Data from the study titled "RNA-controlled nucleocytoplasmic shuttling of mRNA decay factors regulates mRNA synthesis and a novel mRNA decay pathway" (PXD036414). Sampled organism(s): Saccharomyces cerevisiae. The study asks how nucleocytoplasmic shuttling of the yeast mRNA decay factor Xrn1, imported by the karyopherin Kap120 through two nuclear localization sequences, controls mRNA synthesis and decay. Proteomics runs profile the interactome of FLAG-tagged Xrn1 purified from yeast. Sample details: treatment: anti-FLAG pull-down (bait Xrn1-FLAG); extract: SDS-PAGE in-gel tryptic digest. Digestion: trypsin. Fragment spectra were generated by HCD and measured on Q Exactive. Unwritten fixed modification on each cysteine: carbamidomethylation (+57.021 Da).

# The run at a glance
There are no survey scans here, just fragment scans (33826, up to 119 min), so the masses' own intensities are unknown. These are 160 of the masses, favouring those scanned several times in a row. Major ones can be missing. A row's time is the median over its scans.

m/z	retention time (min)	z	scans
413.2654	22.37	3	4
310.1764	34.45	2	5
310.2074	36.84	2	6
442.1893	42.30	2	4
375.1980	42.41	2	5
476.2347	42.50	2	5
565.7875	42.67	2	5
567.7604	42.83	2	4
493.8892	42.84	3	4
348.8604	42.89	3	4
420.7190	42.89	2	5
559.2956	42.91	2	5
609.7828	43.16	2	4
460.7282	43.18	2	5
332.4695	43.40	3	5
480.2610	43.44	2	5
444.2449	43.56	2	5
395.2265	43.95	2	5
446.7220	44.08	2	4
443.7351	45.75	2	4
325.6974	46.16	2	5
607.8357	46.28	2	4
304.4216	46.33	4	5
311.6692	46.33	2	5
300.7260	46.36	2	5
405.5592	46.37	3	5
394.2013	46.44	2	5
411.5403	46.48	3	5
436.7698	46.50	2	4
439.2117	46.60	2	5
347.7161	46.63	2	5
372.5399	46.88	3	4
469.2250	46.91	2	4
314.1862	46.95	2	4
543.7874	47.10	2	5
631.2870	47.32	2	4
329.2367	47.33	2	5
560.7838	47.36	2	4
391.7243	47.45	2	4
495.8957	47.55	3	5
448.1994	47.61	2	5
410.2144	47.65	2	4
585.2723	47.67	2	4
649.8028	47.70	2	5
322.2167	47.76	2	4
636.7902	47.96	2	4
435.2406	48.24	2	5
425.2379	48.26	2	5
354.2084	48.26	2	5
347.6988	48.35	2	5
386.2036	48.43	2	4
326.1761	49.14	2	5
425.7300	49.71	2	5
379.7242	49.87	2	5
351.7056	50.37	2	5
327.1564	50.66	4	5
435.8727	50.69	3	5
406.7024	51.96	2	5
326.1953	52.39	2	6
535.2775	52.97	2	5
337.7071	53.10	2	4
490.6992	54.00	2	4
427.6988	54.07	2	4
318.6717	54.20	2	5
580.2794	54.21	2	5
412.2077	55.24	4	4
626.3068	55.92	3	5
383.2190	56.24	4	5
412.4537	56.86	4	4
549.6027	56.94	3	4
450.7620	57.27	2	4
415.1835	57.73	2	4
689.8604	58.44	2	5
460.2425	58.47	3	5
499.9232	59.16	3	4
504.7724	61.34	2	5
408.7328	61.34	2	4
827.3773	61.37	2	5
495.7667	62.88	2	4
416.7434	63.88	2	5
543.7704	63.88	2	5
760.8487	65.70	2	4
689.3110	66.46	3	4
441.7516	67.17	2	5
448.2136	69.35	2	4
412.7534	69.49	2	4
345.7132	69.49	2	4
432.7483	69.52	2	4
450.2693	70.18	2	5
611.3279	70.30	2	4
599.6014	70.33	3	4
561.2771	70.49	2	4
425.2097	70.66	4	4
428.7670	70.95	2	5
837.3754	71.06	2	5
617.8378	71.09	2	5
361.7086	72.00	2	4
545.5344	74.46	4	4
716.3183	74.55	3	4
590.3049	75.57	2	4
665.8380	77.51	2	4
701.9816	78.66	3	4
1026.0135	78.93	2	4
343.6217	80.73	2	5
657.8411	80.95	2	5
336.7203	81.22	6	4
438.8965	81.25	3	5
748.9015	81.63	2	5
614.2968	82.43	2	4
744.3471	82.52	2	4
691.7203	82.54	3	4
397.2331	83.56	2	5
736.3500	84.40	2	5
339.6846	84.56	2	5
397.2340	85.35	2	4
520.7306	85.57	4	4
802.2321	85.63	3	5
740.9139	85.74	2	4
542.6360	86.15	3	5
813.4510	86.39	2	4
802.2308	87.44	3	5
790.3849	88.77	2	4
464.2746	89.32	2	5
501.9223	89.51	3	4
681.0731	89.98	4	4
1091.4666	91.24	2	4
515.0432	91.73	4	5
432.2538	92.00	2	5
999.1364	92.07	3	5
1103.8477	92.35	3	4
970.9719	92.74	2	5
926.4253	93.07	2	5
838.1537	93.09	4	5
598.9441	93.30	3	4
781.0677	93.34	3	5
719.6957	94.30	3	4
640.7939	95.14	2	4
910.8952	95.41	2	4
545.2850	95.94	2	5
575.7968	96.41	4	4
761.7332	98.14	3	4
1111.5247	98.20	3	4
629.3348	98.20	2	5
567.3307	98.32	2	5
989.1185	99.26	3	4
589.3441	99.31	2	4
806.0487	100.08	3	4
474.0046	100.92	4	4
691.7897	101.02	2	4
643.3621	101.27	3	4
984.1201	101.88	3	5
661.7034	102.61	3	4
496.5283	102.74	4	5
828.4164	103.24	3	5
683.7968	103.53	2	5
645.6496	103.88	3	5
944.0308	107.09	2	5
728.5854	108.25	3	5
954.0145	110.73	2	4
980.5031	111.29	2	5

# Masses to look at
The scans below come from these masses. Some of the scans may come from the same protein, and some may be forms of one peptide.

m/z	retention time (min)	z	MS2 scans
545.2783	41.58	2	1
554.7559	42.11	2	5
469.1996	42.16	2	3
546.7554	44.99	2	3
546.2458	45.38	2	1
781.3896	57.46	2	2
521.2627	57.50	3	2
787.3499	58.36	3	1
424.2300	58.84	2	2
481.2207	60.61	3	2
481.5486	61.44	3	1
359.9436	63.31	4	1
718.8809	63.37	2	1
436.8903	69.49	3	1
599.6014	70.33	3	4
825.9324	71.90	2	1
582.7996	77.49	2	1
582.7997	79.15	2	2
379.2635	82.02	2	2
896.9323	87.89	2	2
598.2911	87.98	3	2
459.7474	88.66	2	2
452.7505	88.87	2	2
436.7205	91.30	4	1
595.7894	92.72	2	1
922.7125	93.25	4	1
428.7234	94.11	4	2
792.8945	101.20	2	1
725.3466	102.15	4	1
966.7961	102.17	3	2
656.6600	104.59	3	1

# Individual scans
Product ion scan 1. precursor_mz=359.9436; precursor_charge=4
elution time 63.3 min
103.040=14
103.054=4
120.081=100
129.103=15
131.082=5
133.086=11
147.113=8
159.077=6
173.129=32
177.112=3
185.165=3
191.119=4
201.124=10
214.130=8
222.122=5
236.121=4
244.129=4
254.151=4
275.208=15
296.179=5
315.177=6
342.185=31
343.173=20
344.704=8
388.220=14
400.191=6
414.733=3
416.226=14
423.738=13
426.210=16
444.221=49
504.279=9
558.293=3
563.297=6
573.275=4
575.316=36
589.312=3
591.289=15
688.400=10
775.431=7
Peptide matches:
1. RGETFASLANDKK - very high, 99%
Source protein: m7GpppN-mRNA hydrolase (DCP2, P53550)
Peaks accounted for: 147.113 y1 | 275.208 y2 | 504.279 y4 | 575.316 y5 | 688.400 y6 | 344.704 y6^2+ | 775.431 y7 | 388.220 y7^2+ | 423.738 y8^2+ | 214.130 b2 | 343.173 b3 | 444.221 b4 | 591.289 b5 | 129.103 y1-H2O | 244.129 y4-NH3^2+ | 558.293 y5-NH3 | 414.733 y8-H2O^2+ | 426.210 b4-H2O | 573.275 b5-H2O | 315.177 a3 | 416.226 a4 | 563.297 a5 | 131.082 internal AS-CO | 159.077 internal AS | 173.129 internal SL-CO | 201.124 internal SL | 120.081 F immonium

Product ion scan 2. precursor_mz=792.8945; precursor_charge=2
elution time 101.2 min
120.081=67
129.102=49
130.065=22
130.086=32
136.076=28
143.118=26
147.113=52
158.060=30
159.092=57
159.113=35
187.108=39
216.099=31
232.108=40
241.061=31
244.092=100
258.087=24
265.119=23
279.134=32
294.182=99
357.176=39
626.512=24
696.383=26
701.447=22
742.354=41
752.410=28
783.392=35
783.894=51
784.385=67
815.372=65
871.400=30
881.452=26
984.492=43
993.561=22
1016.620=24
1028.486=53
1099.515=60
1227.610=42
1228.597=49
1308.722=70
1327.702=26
Peptide matches:
1. NEIDKIEWFDFK isolated at M+1 - very high, 98%
Source protein: m7GpppN-mRNA hydrolase (DCP2, P53550)
Peaks accounted for: 147.113 y1 | 294.182 y2 | 742.354 y5 | 871.400 y6 | 984.492 y7 | 1227.610 y9 | 244.092 b2 | 357.176 b3 | 1028.486 b8 | 129.102 y1-H2O | 130.086 y1-NH3 | 216.099 a2 | 783.392 precursor-H2O^2+ | 120.081 F immonium | 159.092 W immonium | 783.894 precursor-H2O^2+ 13C

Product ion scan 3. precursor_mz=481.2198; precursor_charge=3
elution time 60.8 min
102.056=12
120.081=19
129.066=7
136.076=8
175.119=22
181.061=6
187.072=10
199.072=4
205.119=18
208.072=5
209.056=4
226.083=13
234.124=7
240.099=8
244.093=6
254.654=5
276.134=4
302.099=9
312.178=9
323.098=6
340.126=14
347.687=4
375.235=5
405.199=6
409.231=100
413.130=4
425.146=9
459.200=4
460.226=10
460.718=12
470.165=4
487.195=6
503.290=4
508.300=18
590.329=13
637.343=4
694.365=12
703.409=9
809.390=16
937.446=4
Peptide matches:
1. ENNFQDGEVPHR - very high, 99%
Source protein: m7GpppN-mRNA hydrolase (DCP2, P53550)
Peaks accounted for: 175.119 y1 | 312.178 y2 | 409.231 y3 | 205.119 y3^2+ | 508.300 y4 | 254.654 y4^2+ | 637.343 y5 | 694.365 y6 | 347.687 y6^2+ | 809.390 y7 | 405.199 y7^2+ | 937.446 y8 | 244.093 b2 | 460.226 y8-H2O^2+ | 460.718 y8-NH3^2+ | 226.083 b2-H2O | 340.126 b3-H2O | 487.195 b4-H2O | 102.056 a1 | 187.072 internal GE | 276.134 internal FQ | 302.099 internal DGE | 120.081 F immonium

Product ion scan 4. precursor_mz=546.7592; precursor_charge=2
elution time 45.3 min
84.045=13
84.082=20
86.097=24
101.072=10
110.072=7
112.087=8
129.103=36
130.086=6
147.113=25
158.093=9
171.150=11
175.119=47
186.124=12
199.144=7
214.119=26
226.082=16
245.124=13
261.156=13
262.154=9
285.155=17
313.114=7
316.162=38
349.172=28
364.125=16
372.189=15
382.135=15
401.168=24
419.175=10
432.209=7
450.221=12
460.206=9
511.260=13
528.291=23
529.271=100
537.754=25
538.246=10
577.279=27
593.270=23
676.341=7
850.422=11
Peptide matches:
1. QNSSVGMQNK - very high, 99%
Source protein: m7GpppN-mRNA hydrolase (DCP2, P53550)
Peaks accounted for: 147.113 y1 | 261.156 y2 | 577.279 y5 | 676.341 y6 | 850.422 y8 | 129.103 y1-H2O | 130.086 y1-NH3 | 372.189 y3-NH3 | 226.082 b2-NH3 | 313.114 b3-NH3 | 101.072 a1 | 537.754 precursor-H2O^2+ | 538.246 precursor-NH3^2+ | 84.045 Q-NH3 immonium | 84.082 K-NH3 immonium

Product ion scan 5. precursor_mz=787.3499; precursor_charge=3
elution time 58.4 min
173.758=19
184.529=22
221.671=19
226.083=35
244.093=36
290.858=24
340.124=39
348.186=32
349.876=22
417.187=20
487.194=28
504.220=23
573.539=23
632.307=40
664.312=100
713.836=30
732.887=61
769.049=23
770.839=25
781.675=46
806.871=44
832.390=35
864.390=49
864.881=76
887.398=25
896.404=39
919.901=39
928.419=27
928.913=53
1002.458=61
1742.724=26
Relative to scan 3, this peptide measures about 918.39 Da heavier. The peaks in common include scan 3's b2. Moved by the same mass, divided by the ion's charge: scan 3's y3^2+ to 664.312 (y11^2+ here), y4^2+ to 713.836 (y12^2+ here), y6^2+ to 806.871 (y14^2+ here), y7^2+ to 864.390 (y15^2+ here).
Peptide matches:
1. ENNFQDGEVPHRDM[+15.9949]PTESNK - high, 90%
Source protein: m7GpppN-mRNA hydrolase (DCP2, P53550)
Peaks accounted for: 348.186 y3 | 664.312 y11^2+ | 713.836 y12^2+ | 806.871 y14^2+ | 864.390 y15^2+ | 928.419 y16^2+ | 244.093 b2 | 632.307 y11-CH4SO^2+ | 832.390 y15-CH4SO^2+ | 919.901 y16-NH3^2+ | 226.083 b2-H2O | 340.124 b3-H2O | 487.194 b4-H2O | 781.675 precursor-NH3^3+ | 504.220 internal NNFQ

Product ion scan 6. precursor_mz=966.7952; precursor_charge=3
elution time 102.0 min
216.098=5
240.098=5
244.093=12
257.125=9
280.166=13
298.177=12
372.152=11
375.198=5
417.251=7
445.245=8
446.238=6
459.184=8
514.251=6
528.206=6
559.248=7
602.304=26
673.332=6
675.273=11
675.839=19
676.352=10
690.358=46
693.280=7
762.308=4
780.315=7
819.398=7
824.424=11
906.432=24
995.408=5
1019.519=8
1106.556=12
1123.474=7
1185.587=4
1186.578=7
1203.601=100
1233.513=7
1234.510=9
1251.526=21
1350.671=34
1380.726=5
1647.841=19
Peptide matches:
1. DQQSSFSSQQQPSIFPSLSEPFANNK - very high, 99%
Source protein: m7GpppN-mRNA hydrolase (DCP2, P53550)
Peaks accounted for: 375.198 y3 | 446.238 y4 | 690.358 y6 | 819.398 y7 | 906.432 y8 | 1019.519 y9 | 1106.556 y10 | 1203.601 y11 | 602.304 y11^2+ | 1350.671 y12 | 675.839 y12^2+ | 1647.841 y15 | 824.424 y15^2+ | 244.093 b2 | 372.152 b3 | 459.184 b4 | 693.280 b6 | 780.315 b7 | 995.408 b9 | 1123.474 b10 | 1251.526 b11 | 673.332 y6-NH3 | 1185.587 y11-H2O | 1186.578 y11-NH3 | 528.206 b5-H2O | 675.273 b6-H2O | 762.308 b7-H2O | 1233.513 b11-H2O | 1234.510 b11-NH3 | 216.098 a2 | 257.125 internal QQ | 280.166 internal PSI-H2O | 298.177 internal PSI | 445.245 internal PSIF | 514.251 internal PSLSE

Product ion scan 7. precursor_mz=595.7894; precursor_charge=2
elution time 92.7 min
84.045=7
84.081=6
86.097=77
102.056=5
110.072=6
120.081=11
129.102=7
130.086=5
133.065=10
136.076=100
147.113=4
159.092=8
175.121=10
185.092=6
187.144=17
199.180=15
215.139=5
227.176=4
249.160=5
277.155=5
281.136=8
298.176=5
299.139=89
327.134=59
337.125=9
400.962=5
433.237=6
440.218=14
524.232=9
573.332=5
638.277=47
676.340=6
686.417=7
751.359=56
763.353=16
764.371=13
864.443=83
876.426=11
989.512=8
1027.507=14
Peptide matches:
1. YYLINSMMR - very high, 99%
Source protein: m7GpppN-mRNA hydrolase (DCP2, P53550)
Peaks accounted for: 175.121 y1 | 524.232 y4 | 638.277 y5 | 751.359 y6 | 864.443 y7 | 1027.507 y8 | 327.134 b2 | 440.218 b3 | 299.139 a2 | 199.180 internal LI-CO | 227.176 internal LI | 249.160 internal YL-CO | 277.155 internal YL | 86.097 L/I immonium | 136.076 Y immonium

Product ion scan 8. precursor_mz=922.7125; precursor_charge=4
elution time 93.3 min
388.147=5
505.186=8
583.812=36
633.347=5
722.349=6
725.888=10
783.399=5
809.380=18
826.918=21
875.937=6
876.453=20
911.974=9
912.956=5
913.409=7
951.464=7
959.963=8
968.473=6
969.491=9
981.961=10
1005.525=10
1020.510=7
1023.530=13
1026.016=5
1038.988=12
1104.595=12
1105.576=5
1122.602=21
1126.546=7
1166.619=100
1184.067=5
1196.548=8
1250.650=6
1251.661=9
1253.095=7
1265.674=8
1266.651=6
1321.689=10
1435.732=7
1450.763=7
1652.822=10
Peptide matches:
1. ELLNMLHTAVQANSNNNAVSN[+0.9840]GQVPSSQELQHLK isolated at M+1 - high, 90%
Source protein: m7GpppN-mRNA hydrolase (DCP2, P53550)
Peaks accounted for: 1166.619 y10 | 583.812 y10^2+ | 1265.674 y11 | 633.347 y11^2+ | 1450.763 y13 | 725.888 y13^2+ | 783.399 y14^2+ | 1652.822 y15 | 826.918 y15^2+ | 876.453 y16^2+ | 911.974 y17^2+ | 1026.016 y19^2+ | 722.349 y20^3+ | 1126.546 y21^2+ | 1023.530 b9 | 1122.602 b10 | 1250.650 b11 | 1321.689 b12 | 1435.732 b13 | 875.937 b16^2+ | 968.473 b18^2+ | 1005.525 b9-H2O | 1104.595 b10-H2O | 1105.576 b10-NH3 | 959.963 b18-NH3^2+ | 388.147 internal SN[+0.9840]GQ | 1251.661 b11 13C

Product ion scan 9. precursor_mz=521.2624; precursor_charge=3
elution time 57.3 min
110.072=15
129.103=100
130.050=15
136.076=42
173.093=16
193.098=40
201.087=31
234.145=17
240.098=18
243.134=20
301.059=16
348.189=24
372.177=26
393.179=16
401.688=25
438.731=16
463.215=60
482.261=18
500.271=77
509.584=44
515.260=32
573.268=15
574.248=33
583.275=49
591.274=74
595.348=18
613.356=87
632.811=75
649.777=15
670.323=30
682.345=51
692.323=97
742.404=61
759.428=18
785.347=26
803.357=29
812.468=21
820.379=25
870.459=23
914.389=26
Peptide matches:
1. KLEELEQTQDNSK - very high, 99%
Source protein: m7GpppN-mRNA hydrolase (DCP2, P53550)
Peaks accounted for: 234.145 y2 | 348.189 y3 | 463.215 y4 | 591.274 y5 | 692.323 y6 | 820.379 y7 | 500.271 b4 | 613.356 b5 | 742.404 b6 | 870.459 b7 | 129.103 y1-H2O | 573.268 y5-H2O | 574.248 y5-NH3 | 803.357 y7-NH3 | 401.688 y7-H2O^2+ | 482.261 b4-H2O | 595.348 b5-H2O | 515.260 precursor-H2O^3+ | 243.134 internal LE | 372.177 internal LEE

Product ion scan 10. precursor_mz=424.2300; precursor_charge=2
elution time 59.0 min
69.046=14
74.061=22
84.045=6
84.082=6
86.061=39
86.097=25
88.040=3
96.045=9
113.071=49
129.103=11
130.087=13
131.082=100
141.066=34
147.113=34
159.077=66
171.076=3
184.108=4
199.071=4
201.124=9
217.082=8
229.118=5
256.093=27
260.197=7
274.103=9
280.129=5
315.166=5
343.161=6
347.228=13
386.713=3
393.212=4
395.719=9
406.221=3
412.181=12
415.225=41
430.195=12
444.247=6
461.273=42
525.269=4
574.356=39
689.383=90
Peptide matches:
1. GTDLNSIK - very high, 99%
Source protein: m7GpppN-mRNA hydrolase (DCP2, P53550)
Peaks accounted for: 147.113 y1 | 260.197 y2 | 347.228 y3 | 461.273 y4 | 574.356 y5 | 689.383 y6 | 395.719 y7^2+ | 159.077 b2 | 274.103 b3 | 129.103 y1-H2O | 130.087 y1-NH3 | 444.247 y4-NH3 | 386.713 y7-H2O^2+ | 141.066 b2-H2O | 256.093 b3-H2O | 131.082 a2 | 415.225 precursor-H2O^2+ | 199.071 internal TD-H2O | 201.124 internal SI | 217.082 internal TD | 229.118 internal DL | 315.166 internal LNS | 343.161 internal DLN | 430.195 internal DLNS | 74.061 T immonium | 84.082 K-NH3 immonium | 86.097 L/I immonium | 88.040 D immonium

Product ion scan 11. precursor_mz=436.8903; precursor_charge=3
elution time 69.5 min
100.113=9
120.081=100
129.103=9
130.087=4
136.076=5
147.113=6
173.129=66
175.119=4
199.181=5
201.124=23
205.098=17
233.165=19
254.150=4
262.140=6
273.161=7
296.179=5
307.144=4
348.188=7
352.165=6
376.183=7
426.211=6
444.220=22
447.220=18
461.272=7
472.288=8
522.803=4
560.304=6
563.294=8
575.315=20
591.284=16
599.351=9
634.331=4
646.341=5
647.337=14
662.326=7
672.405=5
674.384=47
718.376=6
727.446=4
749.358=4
Compared with scan 1, the neutral mass is about 128.10 Da lighter. The peaks in common include scan 1's b4, b5 and y1. Shifted by that mass: scan 1's y4 to 376.183 (y3 here), y5 to 447.220 (y4 here), y6 to 560.304 (y5 here), y7 to 647.337 (y6 here).
Peptide matches:
1. RGETFASLANDK - very high, 99%
Source protein: m7GpppN-mRNA hydrolase (DCP2, P53550)
Peaks accounted for: 147.113 y1 | 262.140 y2 | 376.183 y3 | 447.220 y4 | 560.304 y5 | 647.337 y6 | 718.376 y7 | 444.220 b4 | 591.284 b5 | 662.326 b6 | 749.358 b7 | 129.103 y1-H2O | 130.087 y1-NH3 | 426.211 b4-H2O | 563.294 a5 | 634.331 a6 | 173.129 internal SL-CO | 201.124 internal SL | 120.081 F immonium

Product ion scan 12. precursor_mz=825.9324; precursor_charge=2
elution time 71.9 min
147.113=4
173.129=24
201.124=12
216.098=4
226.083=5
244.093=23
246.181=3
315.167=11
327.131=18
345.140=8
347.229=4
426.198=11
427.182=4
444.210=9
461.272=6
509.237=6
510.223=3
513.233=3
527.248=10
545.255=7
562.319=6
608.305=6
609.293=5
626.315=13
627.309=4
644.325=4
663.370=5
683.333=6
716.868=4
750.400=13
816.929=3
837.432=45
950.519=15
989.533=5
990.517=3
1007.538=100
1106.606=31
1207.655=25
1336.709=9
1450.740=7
Peptide matches:
1. SINETVGLSSTTNTVK - very high, 99%
Source protein: m7GpppN-mRNA hydrolase (DCP2, P53550)
Peaks accounted for: 147.113 y1 | 246.181 y2 | 347.229 y3 | 461.272 y4 | 562.319 y5 | 663.370 y6 | 750.400 y7 | 837.432 y8 | 950.519 y9 | 1007.538 y10 | 1106.606 y11 | 1207.655 y12 | 1336.709 y13 | 1450.740 y14 | 201.124 b2 | 315.167 b3 | 444.210 b4 | 545.255 b5 | 644.325 b6 | 989.533 y10-H2O | 990.517 y10-NH3 | 716.868 y14-H2O^2+ | 426.198 b4-H2O | 427.182 b4-NH3 | 527.248 b5-H2O | 626.315 b6-H2O | 683.333 b7-H2O | 173.129 a2 | 816.929 precursor-H2O^2+ | 216.098 internal TN | 226.083 internal NE-H2O | 244.093 internal NE | 327.131 internal NET-H2O | 345.140 internal NET

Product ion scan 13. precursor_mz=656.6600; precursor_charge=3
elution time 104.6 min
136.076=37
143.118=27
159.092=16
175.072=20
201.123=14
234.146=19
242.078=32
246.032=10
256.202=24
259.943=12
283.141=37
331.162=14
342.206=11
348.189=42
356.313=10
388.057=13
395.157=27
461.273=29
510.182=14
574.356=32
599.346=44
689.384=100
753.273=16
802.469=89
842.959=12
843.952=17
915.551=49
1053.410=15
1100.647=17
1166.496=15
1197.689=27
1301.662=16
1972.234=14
Peptide matches:
1. DSGYSSSSPGQLLDILNSK - very high, 99%
Source protein: m7GpppN-mRNA hydrolase (DCP2, P53550)
Peaks accounted for: 234.146 y2 | 348.189 y3 | 461.273 y4 | 574.356 y5 | 689.384 y6 | 802.469 y7 | 915.551 y8 | 1197.689 y11 | 599.346 y11^2+ | 510.182 b5 | 1053.410 b11 | 1166.496 b12 | 331.162 y3-NH3 | 242.078 b3-H2O | 753.273 b8-H2O | 175.072 a2 | 283.141 internal PGQ | 342.206 internal LLD | 395.157 internal SGYS | 136.076 Y immonium

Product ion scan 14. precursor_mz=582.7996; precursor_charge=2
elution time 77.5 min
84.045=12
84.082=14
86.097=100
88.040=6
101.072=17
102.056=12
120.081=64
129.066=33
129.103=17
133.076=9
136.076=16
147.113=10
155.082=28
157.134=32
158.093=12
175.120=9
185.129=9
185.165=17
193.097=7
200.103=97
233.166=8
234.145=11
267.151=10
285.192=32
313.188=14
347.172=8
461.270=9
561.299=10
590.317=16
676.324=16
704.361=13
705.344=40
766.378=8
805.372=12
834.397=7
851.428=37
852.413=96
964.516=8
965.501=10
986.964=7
Peptide matches:
1. GAAIFN[+0.9840]ENLSK - very high, 98%
Source protein: m7GpppN-mRNA hydrolase (DCP2, P53550)
Peaks accounted for: 147.113 y1 | 234.145 y2 | 461.270 y4 | 590.317 y5 | 705.344 y6 | 852.413 y7 | 965.501 y8 | 129.066 b2 | 200.103 b3 | 313.188 b4 | 129.103 y1-H2O | 834.397 y7-H2O | 101.072 a2 | 285.192 a4 | 157.134 internal AI-CO | 185.129 internal AI | 84.045 E-H2O immonium | 84.082 K-NH3 immonium | 86.097 L/I immonium | 102.056 E immonium | 120.081 F immonium

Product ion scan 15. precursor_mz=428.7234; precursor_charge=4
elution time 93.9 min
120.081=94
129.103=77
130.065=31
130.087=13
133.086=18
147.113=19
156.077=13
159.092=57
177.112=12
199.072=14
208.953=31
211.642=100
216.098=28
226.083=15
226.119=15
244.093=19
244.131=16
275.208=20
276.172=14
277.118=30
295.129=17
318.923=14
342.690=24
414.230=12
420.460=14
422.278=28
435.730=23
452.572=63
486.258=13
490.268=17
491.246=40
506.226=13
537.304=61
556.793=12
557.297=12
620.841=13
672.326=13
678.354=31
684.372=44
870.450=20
Peptide matches:
1. NEIDKIEWFDFKK - very high, 99%
Source protein: m7GpppN-mRNA hydrolase (DCP2, P53550)
Peaks accounted for: 147.113 y1 | 275.208 y2 | 422.278 y3 | 211.642 y3^2+ | 537.304 y4 | 684.372 y5 | 342.690 y5^2+ | 870.450 y6 | 435.730 y6^2+ | 556.793 y8^2+ | 620.841 y9^2+ | 414.230 y9^3+ | 678.354 y10^2+ | 452.572 y10^3+ | 490.268 y11^3+ | 244.093 b2 | 129.103 y1-H2O | 130.087 y1-NH3 | 491.246 y7-H2O^2+ | 226.083 b2-H2O | 216.098 a2 | 244.131 internal DK | 276.172 internal FK | 486.258 internal EIDK | 120.081 F immonium | 159.092 W immonium | 557.297 y8^2+ 13C

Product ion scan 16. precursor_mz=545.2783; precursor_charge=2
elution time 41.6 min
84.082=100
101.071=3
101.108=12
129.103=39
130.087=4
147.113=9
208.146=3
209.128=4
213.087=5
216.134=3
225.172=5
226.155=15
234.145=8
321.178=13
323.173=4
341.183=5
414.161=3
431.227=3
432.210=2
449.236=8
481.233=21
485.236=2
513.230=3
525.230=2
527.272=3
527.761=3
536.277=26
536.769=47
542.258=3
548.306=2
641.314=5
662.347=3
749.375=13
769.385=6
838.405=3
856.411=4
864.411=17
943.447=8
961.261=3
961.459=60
Peptide matches:
1. KPDSNVQSSK - high, 90%
Source protein: m7GpppN-mRNA hydrolase (DCP2, P53550)
Peaks accounted for: 147.113 y1 | 234.145 y2 | 321.178 y3 | 449.236 y4 | 548.306 y5 | 662.347 y6 | 749.375 y7 | 864.411 y8 | 961.459 y9 | 481.233 y9^2+ | 226.155 b2 | 341.183 b3 | 542.258 b5 | 769.385 b7 | 856.411 b8 | 943.447 b9 | 129.103 y1-H2O | 130.087 y1-NH3 | 216.134 y2-H2O | 431.227 y4-H2O | 432.210 y4-NH3 | 208.146 b2-H2O | 209.128 b2-NH3 | 323.173 b3-H2O | 525.230 b5-NH3 | 838.405 b8-H2O | 101.108 a1 | 536.277 precursor-H2O^2+ | 536.769 precursor-NH3^2+ | 213.087 internal PD | 414.161 internal PDSN | 513.230 internal PDSNV | 84.082 K-NH3 immonium | 101.071 Q immonium

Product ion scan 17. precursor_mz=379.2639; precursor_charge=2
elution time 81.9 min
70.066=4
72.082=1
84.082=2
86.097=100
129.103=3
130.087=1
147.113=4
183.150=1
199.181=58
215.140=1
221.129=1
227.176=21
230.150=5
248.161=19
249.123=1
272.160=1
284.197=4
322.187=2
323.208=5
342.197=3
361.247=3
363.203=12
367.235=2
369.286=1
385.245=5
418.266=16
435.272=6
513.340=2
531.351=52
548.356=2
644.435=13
Peptide matches:
1. LLLGITK - very high, 99%
Source protein: m7GpppN-mRNA hydrolase (DCP2, P53550)
Peaks accounted for: 147.113 y1 | 248.161 y2 | 361.247 y3 | 418.266 y4 | 531.351 y5 | 644.435 y6 | 227.176 b2 | 129.103 y1-H2O | 130.087 y1-NH3 | 230.150 y2-H2O | 513.340 y5-H2O | 199.181 a2 | 215.140 internal IT | 272.160 internal GIT | 284.197 internal LLG | 385.245 internal LGIT | 84.082 K-NH3 immonium | 86.097 L/I immonium

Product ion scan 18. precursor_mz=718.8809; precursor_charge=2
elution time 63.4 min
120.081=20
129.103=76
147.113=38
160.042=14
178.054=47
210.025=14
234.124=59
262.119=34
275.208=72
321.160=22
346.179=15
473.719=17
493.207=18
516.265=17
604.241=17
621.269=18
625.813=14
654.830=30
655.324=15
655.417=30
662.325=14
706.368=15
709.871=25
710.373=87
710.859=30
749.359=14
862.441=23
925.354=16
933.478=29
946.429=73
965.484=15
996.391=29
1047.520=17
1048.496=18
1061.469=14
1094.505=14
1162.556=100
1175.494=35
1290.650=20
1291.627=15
Relative to scan 11, this peptide measures about 128.10 Da heavier. Recurring here: scan 11's b6, b7 and y1.
Peptide matches:
1. RGETFASLANDKK - very high, 99%
Source protein: m7GpppN-mRNA hydrolase (DCP2, P53550)
Peaks accounted for: 147.113 y1 | 275.208 y2 | 662.325 b6 | 749.359 b7 | 862.441 b8 | 933.478 b9 | 1047.520 b10 | 1162.556 b11 | 1290.650 b12 | 129.103 y1-H2O | 709.871 precursor-H2O^2+ | 120.081 F immonium

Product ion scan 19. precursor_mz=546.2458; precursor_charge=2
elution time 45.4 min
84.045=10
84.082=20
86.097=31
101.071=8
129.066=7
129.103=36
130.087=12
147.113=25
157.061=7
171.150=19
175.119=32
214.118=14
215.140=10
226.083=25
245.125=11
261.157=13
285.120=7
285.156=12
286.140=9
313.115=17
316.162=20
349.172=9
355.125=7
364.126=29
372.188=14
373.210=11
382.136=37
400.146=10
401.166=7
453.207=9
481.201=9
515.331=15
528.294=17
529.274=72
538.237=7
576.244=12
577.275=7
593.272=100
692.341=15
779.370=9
Peptide matches:
1. [-17.0265]-QNSSVGM[+15.9949]QNK - very high, 99%
Source protein: m7GpppN-mRNA hydrolase (DCP2, P53550)
Peaks accounted for: 147.113 y1 | 261.157 y2 | 593.272 y5 | 692.341 y6 | 779.370 y7 | 226.083 b2 | 313.115 b3 | 400.146 b4 | 129.103 y1-H2O | 130.087 y1-NH3 | 372.188 y3-NH3 | 529.274 y5-CH4SO | 576.244 y5-NH3 | 382.136 b4-H2O | 481.201 b5-H2O | 84.045 a1 | 285.120 a3 | 84.082 K-NH3 immonium | 101.071 Q immonium

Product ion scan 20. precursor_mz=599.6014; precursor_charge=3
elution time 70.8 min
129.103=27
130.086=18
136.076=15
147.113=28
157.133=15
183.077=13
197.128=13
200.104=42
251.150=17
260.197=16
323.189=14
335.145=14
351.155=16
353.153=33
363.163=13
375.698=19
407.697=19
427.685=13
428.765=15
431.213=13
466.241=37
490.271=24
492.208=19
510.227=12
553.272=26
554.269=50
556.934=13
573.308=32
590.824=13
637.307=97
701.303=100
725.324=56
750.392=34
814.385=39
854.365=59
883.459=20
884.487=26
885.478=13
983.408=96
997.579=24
Peptide matches:
1. SQHLSGDEEIM[+15.9949]MM[+31.9898]LK - low, 45%
2. SQHLSGDEEIM[+15.9949]M[+31.9898]MLK - low, 40%
Too few site-determining ions to place the modification firmly.
Source protein: m7GpppN-mRNA hydrolase (DCP2, P53550)
Peaks accounted for (top candidate): 147.113 y1 | 260.197 y2 | 554.269 y4 | 701.303 y5 | 351.155 y5^2+ | 814.385 y6 | 407.697 y6^2+ | 353.153 b3 | 466.241 b4 | 553.272 b5 | 725.324 b7 | 363.163 b7^2+ | 854.365 b8 | 427.685 b8^2+ | 983.408 b9 | 492.208 b9^2+ | 129.103 y1-H2O | 130.086 y1-NH3 | 637.307 y5-CH4SO | 750.392 y6-CH4SO | 375.698 y6-CH4SO^2+ | 335.145 b3-H2O | 251.150 internal HL

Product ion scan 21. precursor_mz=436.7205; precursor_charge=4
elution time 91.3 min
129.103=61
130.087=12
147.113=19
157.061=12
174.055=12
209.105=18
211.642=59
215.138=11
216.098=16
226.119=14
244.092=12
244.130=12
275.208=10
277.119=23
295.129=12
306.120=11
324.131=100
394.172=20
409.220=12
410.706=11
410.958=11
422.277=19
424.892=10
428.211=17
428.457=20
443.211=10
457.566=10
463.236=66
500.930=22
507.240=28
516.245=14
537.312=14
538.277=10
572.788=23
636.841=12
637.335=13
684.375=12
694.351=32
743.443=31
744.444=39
Compared with scan 15, the neutral mass is about 31.99 Da heavier. Recurring here: that scan's b2, y1, y2, y3, y3^2+ and y5. Moved by the same mass, divided by the ion's charge: that scan's y8^2+ to 572.788, y9^2+ to 636.841, y9^3+ to 424.892, y10^2+ to 694.351, y10^3+ to 463.236.
Peptide matches:
1. NEIDKIEW[+31.9898]FDFKK - high, 85%
Source protein: m7GpppN-mRNA hydrolase (DCP2, P53550)
Peaks accounted for: 147.113 y1 | 275.208 y2 | 422.277 y3 | 211.642 y3^2+ | 684.375 y5 | 516.245 y7^2+ | 572.788 y8^2+ | 636.841 y9^2+ | 424.892 y9^3+ | 694.351 y10^2+ | 463.236 y10^3+ | 500.930 y11^3+ | 244.092 b2 | 129.103 y1-H2O | 130.087 y1-NH3 | 443.211 y6-NH3^2+ | 507.240 y7-H2O^2+ | 216.098 a2 | 244.130 internal DK

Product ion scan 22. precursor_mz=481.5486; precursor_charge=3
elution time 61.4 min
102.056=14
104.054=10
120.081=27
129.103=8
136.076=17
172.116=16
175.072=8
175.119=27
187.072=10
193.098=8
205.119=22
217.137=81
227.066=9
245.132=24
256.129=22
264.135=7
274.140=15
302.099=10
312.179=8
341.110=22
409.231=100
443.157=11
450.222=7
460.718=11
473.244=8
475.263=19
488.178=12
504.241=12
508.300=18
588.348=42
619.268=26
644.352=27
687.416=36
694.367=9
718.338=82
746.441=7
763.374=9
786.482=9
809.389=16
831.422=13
Compared with scan 3, this peptide measures about 0.99 Da heavier. Shared peaks include that scan's y1, y2, y3, y3^2+, y4, y6 and y7.
Peptide matches:
1. EN[+0.9840]NFQDGEVPHR - moderate, 65%
2. ENN[+0.9840]FQDGEVPHR - very low, 30%
Too few site-determining ions to place the modification firmly.
Source protein: m7GpppN-mRNA hydrolase (DCP2, P53550)
Peaks accounted for (top candidate): 175.119 y1 | 312.179 y2 | 409.231 y3 | 205.119 y3^2+ | 508.300 y4 | 694.367 y6 | 809.389 y7 | 460.718 y8-NH3^2+ | 227.066 b2-H2O | 341.110 b3-H2O | 488.178 b4-H2O | 102.056 a1 | 302.099 internal DGE | 120.081 F immonium

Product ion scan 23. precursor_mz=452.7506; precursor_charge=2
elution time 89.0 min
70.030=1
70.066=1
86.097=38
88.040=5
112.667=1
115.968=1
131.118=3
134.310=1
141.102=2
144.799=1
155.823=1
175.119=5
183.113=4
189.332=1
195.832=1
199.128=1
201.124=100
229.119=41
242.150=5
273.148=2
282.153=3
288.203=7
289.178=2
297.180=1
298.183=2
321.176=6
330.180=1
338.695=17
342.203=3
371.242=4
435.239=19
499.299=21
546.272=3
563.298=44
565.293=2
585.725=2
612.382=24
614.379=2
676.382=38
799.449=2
Peptide matches:
1. DLLQM[+15.9949]LR - very high, 99%
Source protein: m7GpppN-mRNA hydrolase (DCP2, P53550)
Peaks accounted for: 175.119 y1 | 288.203 y2 | 435.239 y3 | 563.298 y4 | 282.153 y4^2+ | 676.382 y5 | 338.695 y5^2+ | 229.119 b2 | 342.203 b3 | 371.242 y3-CH4SO | 499.299 y4-CH4SO | 546.272 y4-NH3 | 612.382 y5-CH4SO | 330.180 y5-NH3^2+ | 88.040 a1 | 201.124 a2 | 242.150 internal LQ | 86.097 L/I immonium

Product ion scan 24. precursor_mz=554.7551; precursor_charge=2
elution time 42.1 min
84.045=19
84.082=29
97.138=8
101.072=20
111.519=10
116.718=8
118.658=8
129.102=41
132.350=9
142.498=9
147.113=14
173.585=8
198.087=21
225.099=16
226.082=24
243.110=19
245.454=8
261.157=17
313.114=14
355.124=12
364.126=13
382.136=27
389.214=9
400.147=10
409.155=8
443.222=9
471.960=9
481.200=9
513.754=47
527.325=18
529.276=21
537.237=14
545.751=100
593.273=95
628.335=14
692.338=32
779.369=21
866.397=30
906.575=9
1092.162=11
Relative to scan 4, this peptide measures about 15.99 Da heavier. Recurring here: that scan's y1 and y2. Moved by the same mass: that scan's y5 to 593.273, y6 to 692.338, y8 to 866.397.
Peptide matches:
1. QNSSVGM[+15.9949]QNK - very high, 99%
Source protein: m7GpppN-mRNA hydrolase (DCP2, P53550)
Peaks accounted for: 147.113 y1 | 261.157 y2 | 389.214 y3 | 593.273 y5 | 692.338 y6 | 779.369 y7 | 866.397 y8 | 243.110 b2 | 129.102 y1-H2O | 529.276 y5-CH4SO | 225.099 b2-H2O | 226.082 b2-NH3 | 313.114 b3-NH3 | 400.147 b4-NH3 | 101.072 a1 | 545.751 precursor-H2O^2+ | 84.045 Q-NH3 immonium | 84.082 K-NH3 immonium

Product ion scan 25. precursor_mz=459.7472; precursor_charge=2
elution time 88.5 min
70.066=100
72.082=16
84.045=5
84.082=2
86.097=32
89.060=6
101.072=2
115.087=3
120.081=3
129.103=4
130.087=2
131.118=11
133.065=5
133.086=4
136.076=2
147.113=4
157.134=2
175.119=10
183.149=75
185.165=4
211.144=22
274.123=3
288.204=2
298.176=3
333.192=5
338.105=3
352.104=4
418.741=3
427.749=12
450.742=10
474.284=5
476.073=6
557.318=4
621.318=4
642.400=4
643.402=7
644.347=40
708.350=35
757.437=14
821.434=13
Peptide matches:
1. PLSM[+15.9949]WLR - very high, 99%
Source protein: m7GpppN-mRNA hydrolase (DCP2, P53550)
Peaks accounted for: 175.119 y1 | 288.204 y2 | 474.284 y3 | 621.318 y4 | 708.350 y5 | 821.434 y6 | 211.144 b2 | 298.176 b3 | 557.318 y4-CH4SO | 757.437 y6-CH4SO | 183.149 a2 | 427.749 precursor-CH4SO^2+ | 450.742 precursor-H2O^2+ | 70.066 P immonium | 86.097 L/I immonium

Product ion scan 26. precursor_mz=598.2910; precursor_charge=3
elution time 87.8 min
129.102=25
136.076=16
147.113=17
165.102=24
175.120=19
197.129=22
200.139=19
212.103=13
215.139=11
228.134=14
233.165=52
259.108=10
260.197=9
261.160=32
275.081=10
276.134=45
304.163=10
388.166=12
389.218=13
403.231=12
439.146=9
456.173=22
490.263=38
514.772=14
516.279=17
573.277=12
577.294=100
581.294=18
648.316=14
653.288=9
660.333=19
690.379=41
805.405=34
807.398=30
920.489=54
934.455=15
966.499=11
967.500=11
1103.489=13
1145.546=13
Peptide matches:
1. FIINCPNEDLSSVER - very high, 99%
Source protein: m7GpppN-mRNA hydrolase (DCP2, P53550)
Peaks accounted for: 175.120 y1 | 304.163 y2 | 403.231 y3 | 490.263 y4 | 577.294 y5 | 690.379 y6 | 805.405 y7 | 934.455 y8 | 1145.546 y10 | 573.277 y10^2+ | 653.288 y11^2+ | 261.160 b2 | 648.316 b5 | 1103.489 b9 | 233.165 a2 | 200.139 internal IN-CO | 212.103 internal PN | 228.134 internal IN | 275.081 internal NC | 388.166 internal INC | 456.173 internal PNED

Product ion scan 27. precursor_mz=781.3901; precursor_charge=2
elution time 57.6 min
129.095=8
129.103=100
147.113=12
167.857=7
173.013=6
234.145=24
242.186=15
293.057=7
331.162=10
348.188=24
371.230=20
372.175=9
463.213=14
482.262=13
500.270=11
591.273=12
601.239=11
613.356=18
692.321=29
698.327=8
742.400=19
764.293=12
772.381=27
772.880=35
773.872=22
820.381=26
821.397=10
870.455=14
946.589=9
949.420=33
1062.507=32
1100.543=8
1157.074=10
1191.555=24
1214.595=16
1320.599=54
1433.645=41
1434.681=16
The same neutral mass as scan 9, at another charge and at about the same time. The peaks in common include that scan's b6, b7, y2, y3, y4, y5, y6 and y7.
Peptide matches:
1. KLEELEQTQDNSK - very high, 99%
Source protein: m7GpppN-mRNA hydrolase (DCP2, P53550)
Peaks accounted for: 147.113 y1 | 234.145 y2 | 348.188 y3 | 463.213 y4 | 591.273 y5 | 692.321 y6 | 820.381 y7 | 949.420 y8 | 1062.507 y9 | 1191.555 y10 | 1320.599 y11 | 242.186 b2 | 371.230 b3 | 500.270 b4 | 613.356 b5 | 742.400 b6 | 870.455 b7 | 1214.595 b10 | 129.103 y1-H2O | 331.162 y3-NH3 | 482.262 b4-H2O | 772.381 precursor-H2O^2+ | 772.880 precursor-NH3^2+ | 372.175 internal LEE

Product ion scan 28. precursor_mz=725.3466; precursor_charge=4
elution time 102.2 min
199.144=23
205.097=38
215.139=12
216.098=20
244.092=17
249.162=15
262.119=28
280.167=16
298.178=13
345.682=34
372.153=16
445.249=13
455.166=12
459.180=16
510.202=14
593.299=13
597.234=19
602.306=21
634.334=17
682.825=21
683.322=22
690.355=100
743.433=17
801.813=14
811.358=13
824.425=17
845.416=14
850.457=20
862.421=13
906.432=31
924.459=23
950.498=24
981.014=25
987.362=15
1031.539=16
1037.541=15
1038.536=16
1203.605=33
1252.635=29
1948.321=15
The same neutral mass as scan 6, in a different charge state and at about the same time. Recurring here: that scan's b2, b3, b4, y6, y8, y11, y11^2+ and y15^2+.
Peptide matches:
1. DQQSSFSSQQQPSIFPSLSEPFANNK - high, 90%
Source protein: m7GpppN-mRNA hydrolase (DCP2, P53550)
Peaks accounted for: 593.299 y5 | 690.355 y6 | 345.682 y6^2+ | 906.432 y8 | 1203.605 y11 | 602.306 y11^2+ | 824.425 y15^2+ | 244.092 b2 | 372.153 b3 | 459.180 b4 | 216.098 a2 | 280.167 internal PSI-H2O | 298.178 internal PSI

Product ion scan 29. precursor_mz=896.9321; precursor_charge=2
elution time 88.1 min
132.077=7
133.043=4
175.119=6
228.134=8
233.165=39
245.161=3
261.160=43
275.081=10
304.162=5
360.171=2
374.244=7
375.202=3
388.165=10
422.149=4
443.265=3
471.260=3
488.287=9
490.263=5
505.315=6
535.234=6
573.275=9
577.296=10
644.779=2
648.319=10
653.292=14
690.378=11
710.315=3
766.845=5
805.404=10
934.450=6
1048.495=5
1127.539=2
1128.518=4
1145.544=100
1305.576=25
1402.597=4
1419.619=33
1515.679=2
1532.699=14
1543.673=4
The same neutral mass as scan 26, in a different charge state and at about the same time. The peaks in common include that scan's y4, y5, y6, y7, y8, y10, y10^2+ and y11^2+.
Peptide matches:
1. FIINCPNEDLSSVER - very high, 99%
Source protein: m7GpppN-mRNA hydrolase (DCP2, P53550)
Peaks accounted for: 175.119 y1 | 304.162 y2 | 490.263 y4 | 577.296 y5 | 690.378 y6 | 805.404 y7 | 934.450 y8 | 1048.495 y9 | 1145.544 y10 | 573.275 y10^2+ | 1305.576 y11 | 653.292 y11^2+ | 1419.619 y12 | 710.315 y12^2+ | 1532.699 y13 | 261.160 b2 | 374.244 b3 | 488.287 b4 | 648.319 b5 | 1127.539 y10-H2O | 1128.518 y10-NH3 | 644.779 y11-NH3^2+ | 1402.597 y12-NH3 | 1515.679 y13-NH3 | 471.260 b4-NH3 | 233.165 a2 | 228.134 internal IN | 275.081 internal NC | 388.165 internal INC | 133.043 C(cam) immonium

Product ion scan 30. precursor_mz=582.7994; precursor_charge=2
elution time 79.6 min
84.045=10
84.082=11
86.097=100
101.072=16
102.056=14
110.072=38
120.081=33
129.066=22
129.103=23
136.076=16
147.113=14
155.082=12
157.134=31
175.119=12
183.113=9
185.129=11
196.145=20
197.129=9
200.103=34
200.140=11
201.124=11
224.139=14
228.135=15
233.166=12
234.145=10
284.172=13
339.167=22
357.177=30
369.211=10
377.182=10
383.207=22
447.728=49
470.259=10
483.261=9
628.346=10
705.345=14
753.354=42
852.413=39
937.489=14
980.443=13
Same precursor as scan 14, but 2 min later. Recurring here: scan 14's b2, b3, y1, y2, y6 and y7.
Peptide matches:
1. GAAIFN[+0.9840]ENLSK - low, 50%
2. GAAIFNEN[+0.9840]LSK - low, 45%
Too few site-determining ions to place the modification firmly.
Source protein: m7GpppN-mRNA hydrolase (DCP2, P53550)
Peaks accounted for (top candidate): 147.113 y1 | 234.145 y2 | 705.345 y6 | 852.413 y7 | 129.066 b2 | 200.103 b3 | 129.103 y1-H2O | 101.072 a2 | 339.167 internal ENL-H2O | 357.177 internal ENL | 84.045 E-H2O immonium | 84.082 K-NH3 immonium | 86.097 L/I immonium | 102.056 E immonium | 120.081 F immonium

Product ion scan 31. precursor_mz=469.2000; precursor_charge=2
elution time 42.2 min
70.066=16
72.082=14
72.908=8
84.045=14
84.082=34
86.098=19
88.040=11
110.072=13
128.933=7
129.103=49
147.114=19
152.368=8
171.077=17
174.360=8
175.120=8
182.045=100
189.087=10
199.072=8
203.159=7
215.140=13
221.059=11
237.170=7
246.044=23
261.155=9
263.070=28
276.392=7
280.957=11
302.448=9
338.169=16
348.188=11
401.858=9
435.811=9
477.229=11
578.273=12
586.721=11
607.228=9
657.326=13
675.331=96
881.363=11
Peptide matches:
1. DM[+15.9949]PTESNK - very high, 99%
Source protein: m7GpppN-mRNA hydrolase (DCP2, P53550)
Peaks accounted for: 147.114 y1 | 261.155 y2 | 348.188 y3 | 477.229 y4 | 578.273 y5 | 675.331 y6 | 338.169 y6^2+ | 263.070 b2 | 129.103 y1-H2O | 657.326 y6-H2O | 199.072 b2-CH4SO | 88.040 a1 | 70.066 P immonium | 84.045 E-H2O immonium | 84.082 K-NH3 immonium

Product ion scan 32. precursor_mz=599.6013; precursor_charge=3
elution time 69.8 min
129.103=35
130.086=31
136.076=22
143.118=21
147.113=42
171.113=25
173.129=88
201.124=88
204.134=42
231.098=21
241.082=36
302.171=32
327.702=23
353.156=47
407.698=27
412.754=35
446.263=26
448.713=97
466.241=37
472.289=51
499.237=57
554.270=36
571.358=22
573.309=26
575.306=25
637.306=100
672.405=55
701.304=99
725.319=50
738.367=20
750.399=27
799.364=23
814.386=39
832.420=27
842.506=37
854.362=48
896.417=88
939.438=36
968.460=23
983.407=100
Peptide matches:
1. SQHLSGDEEIM[+15.9949]MM[+31.9898]LK - low, 50%
2. SQHLSGDEEIM[+15.9949]M[+31.9898]MLK - very low, 35%
Too few site-determining ions to place the modification firmly.
Source protein: m7GpppN-mRNA hydrolase (DCP2, P53550)
Peaks accounted for (top candidate): 147.113 y1 | 554.270 y4 | 701.304 y5 | 814.386 y6 | 407.698 y6^2+ | 353.156 b3 | 466.241 b4 | 725.319 b7 | 854.362 b8 | 983.407 b9 | 129.103 y1-H2O | 130.086 y1-NH3 | 637.306 y5-CH4SO

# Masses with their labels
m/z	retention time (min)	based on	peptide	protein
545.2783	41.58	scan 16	KPDSNVQSSK	DCP2
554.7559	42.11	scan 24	QNSSVGM[+15.9949]QNK	DCP2
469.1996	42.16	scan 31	DM[+15.9949]PTESNK	DCP2
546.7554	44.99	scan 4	QNSSVGMQNK	DCP2
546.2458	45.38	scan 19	[-17.0265]-QNSSVGM[+15.9949]QNK	DCP2
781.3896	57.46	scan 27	KLEELEQTQDNSK	DCP2
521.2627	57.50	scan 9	KLEELEQTQDNSK	DCP2
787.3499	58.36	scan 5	ENNFQDGEVPHRDM[+15.9949]PTESNK	DCP2
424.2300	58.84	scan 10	GTDLNSIK	DCP2
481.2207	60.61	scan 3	ENNFQDGEVPHR	DCP2
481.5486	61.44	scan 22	EN[+0.9840]NFQDGEVPHR (site uncertain)	DCP2
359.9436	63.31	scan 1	RGETFASLANDKK	DCP2
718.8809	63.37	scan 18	RGETFASLANDKK	DCP2
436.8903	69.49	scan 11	RGETFASLANDK	DCP2
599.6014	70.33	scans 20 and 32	SQHLSGDEEIM[+15.9949]MM[+31.9898]LK (site uncertain)	DCP2
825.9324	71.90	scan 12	SINETVGLSSTTNTVK	DCP2
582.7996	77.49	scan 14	GAAIFN[+0.9840]ENLSK	DCP2
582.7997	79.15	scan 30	GAAIFN[+0.9840]ENLSK (site uncertain)	DCP2
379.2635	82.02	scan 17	LLLGITK	DCP2
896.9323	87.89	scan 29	FIINCPNEDLSSVER	DCP2
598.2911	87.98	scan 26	FIINCPNEDLSSVER	DCP2
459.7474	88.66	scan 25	PLSM[+15.9949]WLR	DCP2
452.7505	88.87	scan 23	DLLQM[+15.9949]LR	DCP2
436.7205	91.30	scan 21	NEIDKIEW[+31.9898]FDFKK	DCP2
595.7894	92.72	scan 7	YYLINSMMR	DCP2
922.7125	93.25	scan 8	ELLNMLHTAVQANSNNNAVSN[+0.9840]GQVPSSQELQHLK isolated at M+1	DCP2
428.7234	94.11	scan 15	NEIDKIEWFDFKK	DCP2
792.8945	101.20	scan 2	NEIDKIEWFDFK isolated at M+1	DCP2
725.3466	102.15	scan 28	DQQSSFSSQQQPSIFPSLSEPFANNK	DCP2
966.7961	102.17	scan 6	DQQSSFSSQQQPSIFPSLSEPFANNK	DCP2
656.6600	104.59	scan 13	DSGYSSSSPGQLLDILNSK	DCP2

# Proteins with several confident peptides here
- Scans 1, 2, 3, 4, 5, 6, 7, 8, 9, 10, 11, 12, 13, 14, 15, 16, 17, 18, 19, 20, 21, 22, 23, 24, 25, 26, 27, 28, 29, 30, 31 and 32: 22 peptides of m7GpppN-mRNA hydrolase (DCP2, P53550). These scans cover residues 26-40, 107-117, 197-209, 221-236, 257-263, 272-305, 316-341, 432-460, 470-477, 605-614, 641-653, 662-697, 707-719, 732-738 and 754-768 of its 970 residues.